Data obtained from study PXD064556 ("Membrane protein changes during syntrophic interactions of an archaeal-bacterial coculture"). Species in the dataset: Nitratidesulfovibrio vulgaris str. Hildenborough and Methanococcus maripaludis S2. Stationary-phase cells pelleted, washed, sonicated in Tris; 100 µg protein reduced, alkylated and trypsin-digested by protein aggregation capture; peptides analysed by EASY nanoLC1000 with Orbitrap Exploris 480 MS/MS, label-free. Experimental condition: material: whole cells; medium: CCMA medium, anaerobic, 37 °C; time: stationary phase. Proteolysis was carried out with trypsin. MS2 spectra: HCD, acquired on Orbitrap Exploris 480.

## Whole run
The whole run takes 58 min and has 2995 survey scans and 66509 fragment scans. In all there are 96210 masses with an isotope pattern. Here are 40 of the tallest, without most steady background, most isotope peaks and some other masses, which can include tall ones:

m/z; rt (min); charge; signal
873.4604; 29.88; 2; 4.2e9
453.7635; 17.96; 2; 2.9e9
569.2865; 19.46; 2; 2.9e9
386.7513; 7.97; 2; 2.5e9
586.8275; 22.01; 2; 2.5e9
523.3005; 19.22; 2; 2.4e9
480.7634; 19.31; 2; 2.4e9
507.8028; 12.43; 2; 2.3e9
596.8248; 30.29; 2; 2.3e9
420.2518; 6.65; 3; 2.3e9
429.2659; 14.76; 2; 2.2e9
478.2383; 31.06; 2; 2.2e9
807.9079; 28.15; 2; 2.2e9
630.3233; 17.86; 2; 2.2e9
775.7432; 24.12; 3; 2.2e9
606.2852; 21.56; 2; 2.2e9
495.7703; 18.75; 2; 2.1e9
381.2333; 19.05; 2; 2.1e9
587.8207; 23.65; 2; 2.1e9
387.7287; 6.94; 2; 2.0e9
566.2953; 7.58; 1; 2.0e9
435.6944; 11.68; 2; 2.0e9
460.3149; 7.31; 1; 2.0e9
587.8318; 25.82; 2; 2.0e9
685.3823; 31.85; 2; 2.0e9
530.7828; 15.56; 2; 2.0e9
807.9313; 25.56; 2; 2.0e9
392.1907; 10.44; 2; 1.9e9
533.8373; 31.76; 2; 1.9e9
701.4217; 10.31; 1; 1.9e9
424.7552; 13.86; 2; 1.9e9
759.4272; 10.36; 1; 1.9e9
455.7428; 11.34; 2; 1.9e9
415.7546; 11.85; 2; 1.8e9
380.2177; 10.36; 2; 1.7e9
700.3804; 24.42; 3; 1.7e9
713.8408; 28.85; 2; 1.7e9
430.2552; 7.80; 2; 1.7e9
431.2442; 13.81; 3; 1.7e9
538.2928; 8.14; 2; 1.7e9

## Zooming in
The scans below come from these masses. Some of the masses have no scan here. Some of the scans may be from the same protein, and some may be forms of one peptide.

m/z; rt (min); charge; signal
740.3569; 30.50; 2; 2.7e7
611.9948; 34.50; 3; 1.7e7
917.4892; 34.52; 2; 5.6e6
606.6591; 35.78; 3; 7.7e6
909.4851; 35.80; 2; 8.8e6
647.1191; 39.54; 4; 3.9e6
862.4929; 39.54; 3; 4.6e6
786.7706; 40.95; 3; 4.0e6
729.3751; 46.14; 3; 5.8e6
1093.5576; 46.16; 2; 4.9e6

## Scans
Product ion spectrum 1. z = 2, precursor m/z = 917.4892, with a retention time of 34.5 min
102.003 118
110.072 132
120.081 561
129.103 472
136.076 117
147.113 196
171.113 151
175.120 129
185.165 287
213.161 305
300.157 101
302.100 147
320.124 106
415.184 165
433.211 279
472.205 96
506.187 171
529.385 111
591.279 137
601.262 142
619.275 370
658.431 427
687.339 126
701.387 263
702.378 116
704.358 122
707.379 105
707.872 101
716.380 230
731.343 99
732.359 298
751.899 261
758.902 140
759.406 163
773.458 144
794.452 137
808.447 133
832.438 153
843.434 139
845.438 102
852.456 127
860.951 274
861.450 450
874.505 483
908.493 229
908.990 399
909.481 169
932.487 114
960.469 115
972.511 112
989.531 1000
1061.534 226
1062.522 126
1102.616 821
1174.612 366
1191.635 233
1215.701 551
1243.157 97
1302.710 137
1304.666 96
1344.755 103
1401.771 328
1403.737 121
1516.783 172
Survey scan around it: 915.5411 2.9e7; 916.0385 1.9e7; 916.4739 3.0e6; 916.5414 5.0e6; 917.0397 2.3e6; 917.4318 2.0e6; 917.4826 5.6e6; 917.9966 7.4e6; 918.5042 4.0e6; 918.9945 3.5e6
Fragment matches:
147.113  y1 +K
529.385  y4 +RLL
658.431  y5 +E
773.458  y6 +D
874.505  y7 +T
989.531  y8 +D
1102.616  y9 +I
1215.701  y10 +L
1344.755  y11 +E
1401.771  y12 +G
701.387  y12^2+
1516.783  y13 +D
758.902  y13^2+
832.438  y14^2+ +F
860.951  y15^2+ +G
171.113  b2 +IG
433.211  b4 +FD
619.275  b6 +GE
732.359  b7 +L
845.438  b8 +I
960.469  b9 +D
1061.534  b10 +T
731.343  b13^2+ +DER
129.103  y1-H2O
972.511  y8-NH3
601.262  b6-H2O
591.279  a6
908.493  parent-H2O^2+
908.990  parent-NH3^2+
300.157  int. GEL
302.100  int. DGE
320.124  int. GFD
415.184  int. DGEL
120.081  F immonium
759.406  y13^2+ 13C
861.450  y15^2+ 13C
Sequence: IGFDGELIDTDERLLK, near certain, 99%
From: Outer membrane protein assembly factor BamA (bamA, Q729H8, Nitratidesulfovibrio vulgaris)

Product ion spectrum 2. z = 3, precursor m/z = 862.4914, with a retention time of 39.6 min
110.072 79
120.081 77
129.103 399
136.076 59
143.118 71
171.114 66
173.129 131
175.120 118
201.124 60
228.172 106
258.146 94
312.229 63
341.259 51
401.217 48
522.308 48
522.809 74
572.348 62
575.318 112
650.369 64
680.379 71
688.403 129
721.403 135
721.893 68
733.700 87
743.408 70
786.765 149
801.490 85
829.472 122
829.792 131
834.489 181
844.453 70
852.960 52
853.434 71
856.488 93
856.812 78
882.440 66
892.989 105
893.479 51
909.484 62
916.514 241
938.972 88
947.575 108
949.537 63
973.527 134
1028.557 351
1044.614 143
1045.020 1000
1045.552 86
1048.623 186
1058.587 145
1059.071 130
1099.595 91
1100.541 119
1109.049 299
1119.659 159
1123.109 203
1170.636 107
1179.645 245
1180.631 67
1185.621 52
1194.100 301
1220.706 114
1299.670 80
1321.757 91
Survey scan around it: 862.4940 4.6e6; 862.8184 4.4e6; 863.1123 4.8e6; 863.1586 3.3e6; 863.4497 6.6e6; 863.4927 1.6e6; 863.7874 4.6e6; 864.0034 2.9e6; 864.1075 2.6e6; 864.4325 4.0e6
Fragment matches:
175.120  y1 +R
575.318  y5
688.403  y6 +L
801.490  y7 +I
916.514  y8 +D
1044.614  y9 +K
522.809  y9^2+
572.348  y10^2+ +V
680.379  y12^2+ +SE
909.484  y16^2+
973.527  y17^2+ +K
1058.587  y19^2+ +GL
1123.109  y20^2+ +E
1179.645  y21^2+ +I
786.765  y21^3+
829.472  y22^3+ +K
228.172  b2 +VK
341.259  b3 +I
721.893  b13^2+
892.989  b16^2+ +VKD
949.537  b17^2+ +I
1170.636  y21-H2O^2+
856.488  parent-H2O^3+
856.812  parent-NH3^3+
Sequence: VKIEGLKELSESEVKDILALSER, near certain, 99%
From: Outer membrane protein assembly factor BamA (bamA, Q729H8, Nitratidesulfovibrio vulgaris)

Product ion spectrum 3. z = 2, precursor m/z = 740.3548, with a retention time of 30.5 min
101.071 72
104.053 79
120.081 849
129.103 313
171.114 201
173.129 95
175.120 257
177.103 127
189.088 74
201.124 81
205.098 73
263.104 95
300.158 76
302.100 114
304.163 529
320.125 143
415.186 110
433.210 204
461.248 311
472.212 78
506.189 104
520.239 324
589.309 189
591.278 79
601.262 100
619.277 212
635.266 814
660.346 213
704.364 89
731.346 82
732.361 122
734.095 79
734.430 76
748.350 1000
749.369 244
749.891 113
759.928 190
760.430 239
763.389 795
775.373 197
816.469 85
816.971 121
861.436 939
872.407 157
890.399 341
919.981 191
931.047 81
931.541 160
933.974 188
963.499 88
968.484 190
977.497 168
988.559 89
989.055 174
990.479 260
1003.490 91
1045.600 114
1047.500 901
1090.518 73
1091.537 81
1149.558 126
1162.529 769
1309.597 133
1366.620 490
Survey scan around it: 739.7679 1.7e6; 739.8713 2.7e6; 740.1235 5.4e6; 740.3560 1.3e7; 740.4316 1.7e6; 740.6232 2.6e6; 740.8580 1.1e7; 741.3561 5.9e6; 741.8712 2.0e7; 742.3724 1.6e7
Against scan 1, the neutral mass is about 354.27 Da lighter. The peaks in common include that scan's b2, b4, b6 and b7. Moved by the same mass: scan 1's y4 to 175.120 (y1 here), y5 to 304.163 (y2 here), y7 to 520.239 (y4 here), y8 to 635.266 (y5 here), y9 to 748.350 (y6 here).
Fragment matches:
175.120  y1 +R
304.163  y2 +E
520.239  y4 +TD
635.266  y5 +D
748.350  y6 +I
861.436  y7 +L
990.479  y8 +E
1047.500  y9 +G
1162.529  y10 +D
1309.597  y11 +F
1366.620  y12 +G
171.114  b2 +IG
433.210  b4 +FD
619.277  b6 +GE
732.361  b7 +L
601.262  b6-H2O
591.278  a6
704.364  a7
731.346  parent-H2O^2+
177.103  int. GF-CO
205.098  int. GF
263.104  int. FD
300.158  int. GEL
302.100  int. DGE
320.125  int. GFD
415.186  int. DGEL
120.081  F immonium
Sequence: IGFDGELIDTDER, near certain, 99%
From: Outer membrane protein assembly factor BamA (bamA, Q729H8, Nitratidesulfovibrio vulgaris)
Likely co-fragmented peptide: MQMRPIDLTDRPAPPFSLDDAQGTQR/4 at m/z 739.87, with y4 461.248, y5 589.309, y6 660.346, y7 775.373, y8 890.399, y9 1003.490, y10 1090.518

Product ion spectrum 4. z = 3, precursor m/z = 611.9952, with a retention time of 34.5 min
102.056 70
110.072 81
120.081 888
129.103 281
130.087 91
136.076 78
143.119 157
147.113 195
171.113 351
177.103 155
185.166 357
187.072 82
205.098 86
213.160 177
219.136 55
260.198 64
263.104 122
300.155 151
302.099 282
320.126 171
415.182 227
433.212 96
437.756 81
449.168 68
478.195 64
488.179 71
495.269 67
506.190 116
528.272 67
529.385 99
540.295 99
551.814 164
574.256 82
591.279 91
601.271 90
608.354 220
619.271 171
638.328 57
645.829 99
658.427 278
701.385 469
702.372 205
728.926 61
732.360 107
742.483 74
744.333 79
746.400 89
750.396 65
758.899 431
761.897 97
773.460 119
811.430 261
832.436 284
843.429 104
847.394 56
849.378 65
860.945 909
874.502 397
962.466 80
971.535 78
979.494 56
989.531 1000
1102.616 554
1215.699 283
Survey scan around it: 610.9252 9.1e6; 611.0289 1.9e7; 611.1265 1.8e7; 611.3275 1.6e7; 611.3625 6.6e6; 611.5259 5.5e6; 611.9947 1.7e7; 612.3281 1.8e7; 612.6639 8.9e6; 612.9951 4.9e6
Same neutral mass as scan 1, at another charge and at about the same time. Recurring here: that scan's y7, y8, y9, y10, y12^2+, y13^2+, y14^2+ and y15^2+.
Fragment matches:
147.113  y1 +K
260.198  y2 +L
529.385  y4 +RL
658.427  y5 +E
773.460  y6 +D
874.502  y7 +T
437.756  y7^2+
989.531  y8 +D
495.269  y8^2+
1102.616  y9 +I
551.814  y9^2+
1215.699  y10 +L
608.354  y10^2+
701.385  y12^2+ +GE
758.899  y13^2+ +D
832.436  y14^2+ +F
860.945  y15^2+ +G
171.113  b2 +IG
433.212  b4 +FD
619.271  b6 +GE
732.360  b7 +L
129.103  y1-H2O
130.087  y1-NH3
143.119  a2
591.279  a6
177.103  int. GF-CO
187.072  int. GE
205.098  int. GF
263.104  int. FD
300.155  int. GEL
302.099  int. DGE
320.126  int. GFD
415.182  int. DGEL
449.168  int. FDGE
102.056  E immonium
120.081  F immonium
Sequence: IGFDGELIDTDERLLK, near certain, 99%
From: Outer membrane protein assembly factor BamA (bamA, Q729H8, Nitratidesulfovibrio vulgaris)

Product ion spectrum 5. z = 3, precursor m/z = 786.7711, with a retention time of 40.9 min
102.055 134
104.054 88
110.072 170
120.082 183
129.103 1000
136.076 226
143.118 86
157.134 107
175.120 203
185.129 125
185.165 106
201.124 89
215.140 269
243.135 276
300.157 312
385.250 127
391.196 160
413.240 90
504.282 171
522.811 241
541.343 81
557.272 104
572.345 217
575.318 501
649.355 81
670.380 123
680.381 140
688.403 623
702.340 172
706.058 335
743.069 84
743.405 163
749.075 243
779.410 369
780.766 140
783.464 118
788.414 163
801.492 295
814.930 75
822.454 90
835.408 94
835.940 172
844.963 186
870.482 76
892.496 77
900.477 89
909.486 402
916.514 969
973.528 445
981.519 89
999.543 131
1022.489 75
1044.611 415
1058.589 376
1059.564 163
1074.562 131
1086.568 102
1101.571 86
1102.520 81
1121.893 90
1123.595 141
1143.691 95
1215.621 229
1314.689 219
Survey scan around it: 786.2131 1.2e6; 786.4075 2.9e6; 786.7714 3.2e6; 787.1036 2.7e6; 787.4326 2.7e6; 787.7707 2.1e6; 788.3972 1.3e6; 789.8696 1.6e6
Against scan 2, the neutral mass is about 227.16 Da lighter. The peaks in common include that scan's y8, y9, y9^2+, y10^2+, y12^2+, y16^2+, y17^2+ and y19^2+. Moved by the same mass, divided by the ion's charge: scan 2's b16^2+ to 779.410 (b14^2+ here), b17^2+ to 835.940 (b15^2+ here).
Fragment matches:
175.120  y1 +R
391.196  y3 +SE
504.282  y4 +L
575.318  y5 +A
688.403  y6 +L
801.492  y7 +I
916.514  y8 +D
1044.611  y9 +K
522.811  y9^2+
1143.691  y10 +V
572.345  y10^2+
680.381  y12^2+ +SE
788.414  y14^2+ +SE
844.963  y15^2+ +L
909.486  y16^2+ +E
973.528  y17^2+ +K
1058.589  y19^2+ +GL
706.058  y19^3+
749.075  y20^3+ +E
243.135  b2 +IE
300.157  b3 +G
413.240  b4 +L
541.343  b5 +K
670.380  b6 +E
783.464  b7 +L
999.543  b9 +SE
1086.568  b10 +S
1215.621  b11 +E
1314.689  b12 +V
779.410  b14^2+ +KD
835.940  b15^2+ +I
892.496  b16^2+ +L
900.477  y16-H2O^2+
981.519  b9-H2O
215.140  a2
385.250  a4
780.766  parent-H2O^3+
157.134  int. LA-CO
185.129  int. LA
201.124  int. LS
102.055  E immonium
Sequence: IEGLKELSESEVKDILALSER, near certain, 99%
From: Outer membrane protein assembly factor BamA (bamA, Q729H8, Nitratidesulfovibrio vulgaris)

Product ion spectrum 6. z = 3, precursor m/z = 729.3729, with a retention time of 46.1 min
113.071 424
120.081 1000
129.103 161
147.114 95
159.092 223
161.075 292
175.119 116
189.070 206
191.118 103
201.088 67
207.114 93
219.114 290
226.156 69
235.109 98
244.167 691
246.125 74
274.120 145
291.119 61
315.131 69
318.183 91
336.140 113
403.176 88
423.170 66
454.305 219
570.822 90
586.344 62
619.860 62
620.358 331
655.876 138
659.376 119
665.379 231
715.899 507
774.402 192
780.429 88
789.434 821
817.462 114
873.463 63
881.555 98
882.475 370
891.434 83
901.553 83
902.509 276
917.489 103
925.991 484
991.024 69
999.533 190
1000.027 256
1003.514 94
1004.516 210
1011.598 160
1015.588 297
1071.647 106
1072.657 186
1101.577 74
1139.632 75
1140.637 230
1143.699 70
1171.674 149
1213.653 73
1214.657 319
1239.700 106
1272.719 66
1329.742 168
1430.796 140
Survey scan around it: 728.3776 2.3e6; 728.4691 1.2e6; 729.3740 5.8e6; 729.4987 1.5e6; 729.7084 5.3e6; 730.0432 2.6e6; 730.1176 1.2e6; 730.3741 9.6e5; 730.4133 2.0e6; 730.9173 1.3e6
Fragment matches:
175.119  y1 +R
659.376  y5
774.402  y6 +D
902.509  y7 +K
1015.588  y8 +L
1171.674  y10 +GV
586.344  y10^2+
1272.719  y11 +T
1329.742  y12 +G
665.379  y12^2+
1430.796  y13 +T
715.899  y13^2+
789.434  y14^2+ +F
882.475  y15^2+ +W
925.991  y16^2+ +S
999.533  y17^2+ +F
189.070  b2 +GM
336.140  b3 +F
423.170  b4 +S
780.429  y14-H2O^2+
873.463  y15-H2O^2+
917.489  y16-NH3^2+
991.024  y17-NH3^2+
161.075  a2
207.114  int. FS-CO
235.109  int. FS
246.125  int. SW-CO
274.120  int. SW
120.081  F immonium
159.092  W immonium
1000.027  y17^2+ 13C
Sequence: GMFSWFTGTGVLKDELLER, near certain, 99%
From: Outer membrane protein assembly factor BamA (bamA, Q729H8, Nitratidesulfovibrio vulgaris)

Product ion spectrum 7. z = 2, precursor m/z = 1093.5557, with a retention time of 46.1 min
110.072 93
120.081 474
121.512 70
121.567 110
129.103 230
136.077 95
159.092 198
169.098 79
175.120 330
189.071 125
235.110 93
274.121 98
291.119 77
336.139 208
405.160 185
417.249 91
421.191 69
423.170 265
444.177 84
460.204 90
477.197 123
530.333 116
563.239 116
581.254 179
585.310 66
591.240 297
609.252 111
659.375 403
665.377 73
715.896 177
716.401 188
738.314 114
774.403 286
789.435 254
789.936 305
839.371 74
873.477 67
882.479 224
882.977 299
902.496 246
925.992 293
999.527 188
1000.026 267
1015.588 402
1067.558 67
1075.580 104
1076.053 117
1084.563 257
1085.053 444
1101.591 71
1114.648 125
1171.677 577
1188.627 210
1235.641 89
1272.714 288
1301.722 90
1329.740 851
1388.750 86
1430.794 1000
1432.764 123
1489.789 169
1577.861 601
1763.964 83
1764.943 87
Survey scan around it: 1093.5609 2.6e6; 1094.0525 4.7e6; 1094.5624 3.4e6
Same neutral mass as scan 6, at another charge and at about the same time. Recurring here: that scan's y12, y12^2+, y13, y13^2+, y14^2+, y15^2+, y16^2+ and y17^2+.
Fragment matches:
175.120  y1 +R
417.249  y3 +LE
530.333  y4 +L
659.375  y5 +E
774.403  y6 +D
902.496  y7 +K
1015.588  y8 +L
1114.648  y9 +V
1171.677  y10 +G
1272.714  y11 +T
1329.740  y12 +G
665.377  y12^2+
1430.794  y13 +T
715.896  y13^2+
1577.861  y14 +F
789.435  y14^2+
882.479  y15^2+ +W
925.992  y16^2+ +S
999.527  y17^2+ +F
189.071  b2 +GM
336.139  b3 +F
423.170  b4 +S
609.252  b5 +W
873.477  y15-H2O^2+
405.160  b4-H2O
591.240  b5-H2O
738.314  b6-H2O
581.254  a5
1084.563  parent-H2O^2+
1085.053  parent-NH3^2+
235.110  int. FS
274.121  int. SW
421.191  int. FSW
120.081  F immonium
159.092  W immonium
716.401  y13^2+ 13C
789.936  y14^2+ 13C
882.977  y15^2+ 13C
1000.026  y17^2+ 13C
Sequence: GMFSWFTGTGVLKDELLER, near certain, 99%
From: Outer membrane protein assembly factor BamA (bamA, Q729H8, Nitratidesulfovibrio vulgaris)

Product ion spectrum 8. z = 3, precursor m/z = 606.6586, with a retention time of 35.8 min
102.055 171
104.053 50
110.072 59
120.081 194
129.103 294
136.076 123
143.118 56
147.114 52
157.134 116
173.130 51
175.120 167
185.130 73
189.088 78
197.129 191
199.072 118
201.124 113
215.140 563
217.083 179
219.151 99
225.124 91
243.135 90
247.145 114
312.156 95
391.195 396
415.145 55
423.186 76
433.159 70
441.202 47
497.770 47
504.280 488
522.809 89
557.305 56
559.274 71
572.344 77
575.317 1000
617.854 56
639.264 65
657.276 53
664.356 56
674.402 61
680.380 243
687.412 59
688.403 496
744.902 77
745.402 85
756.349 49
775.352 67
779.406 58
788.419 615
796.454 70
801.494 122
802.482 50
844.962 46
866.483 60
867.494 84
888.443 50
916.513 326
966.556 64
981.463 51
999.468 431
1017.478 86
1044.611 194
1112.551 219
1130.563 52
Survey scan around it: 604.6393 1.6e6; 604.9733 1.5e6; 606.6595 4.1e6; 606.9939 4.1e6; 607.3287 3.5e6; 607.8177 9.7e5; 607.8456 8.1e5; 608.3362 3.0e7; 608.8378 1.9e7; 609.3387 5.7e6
Against scan 5, this peptide measures about 540.34 Da lighter. Recurring here: that scan's y7, y8, y9, y9^2+, y10^2+, y12^2+, y14^2+ and y15^2+.
Fragment matches:
175.120  y1 +R
391.195  y3 +SE
504.280  y4 +L
575.317  y5 +A
688.403  y6 +L
801.494  y7 +I
916.513  y8 +D
1044.611  y9 +K
522.809  y9^2+
572.344  y10^2+ +V
680.380  y12^2+ +SE
744.902  y13^2+ +E
788.419  y14^2+ +S
844.962  y15^2+ +L
243.135  b2 +EL
1017.478  b9
1130.563  b10 +I
557.305  y5-H2O
779.406  y14-H2O^2+
225.124  b2-H2O
312.156  b3-H2O
441.202  b4-H2O
657.276  b6-H2O
756.349  b7-H2O
999.468  b9-H2O
1112.551  b10-H2O
102.055  a1
215.140  a2
157.134  int. LA-CO
173.130  int. LS-CO
185.130  int. LA
189.088  int. SE-CO
199.072  int. SE-H2O
201.124  int. LS
217.083  int. SE
433.159  int. SESE
745.402  y13^2+ 13C
Sequence: ELSESEVKDILALSER, near certain, 99%
From: Outer membrane protein assembly factor BamA (bamA, Q729H8, Nitratidesulfovibrio vulgaris)

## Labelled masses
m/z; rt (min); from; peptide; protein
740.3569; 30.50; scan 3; IGFDGELIDTDER; bamA
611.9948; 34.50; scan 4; IGFDGELIDTDERLLK; bamA
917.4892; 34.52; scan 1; IGFDGELIDTDERLLK; bamA
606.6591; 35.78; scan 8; ELSESEVKDILALSER; bamA
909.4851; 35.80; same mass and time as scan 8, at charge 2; ELSESEVKDILALSER; bamA
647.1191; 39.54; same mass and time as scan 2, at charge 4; VKIEGLKELSESEVKDILALSER; bamA
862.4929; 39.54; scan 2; VKIEGLKELSESEVKDILALSER; bamA
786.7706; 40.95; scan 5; IEGLKELSESEVKDILALSER; bamA
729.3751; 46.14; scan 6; GMFSWFTGTGVLKDELLER; bamA
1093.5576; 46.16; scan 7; GMFSWFTGTGVLKDELLER; bamA

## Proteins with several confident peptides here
- Scans 1, 2, 3, 4, 5, 6, 7 and 8: 6 peptides of Outer membrane protein assembly factor BamA (bamA, Q729H8, Nitratidesulfovibrio vulgaris). These scans cover residues 217-258 and 306-321 of its 791 residues.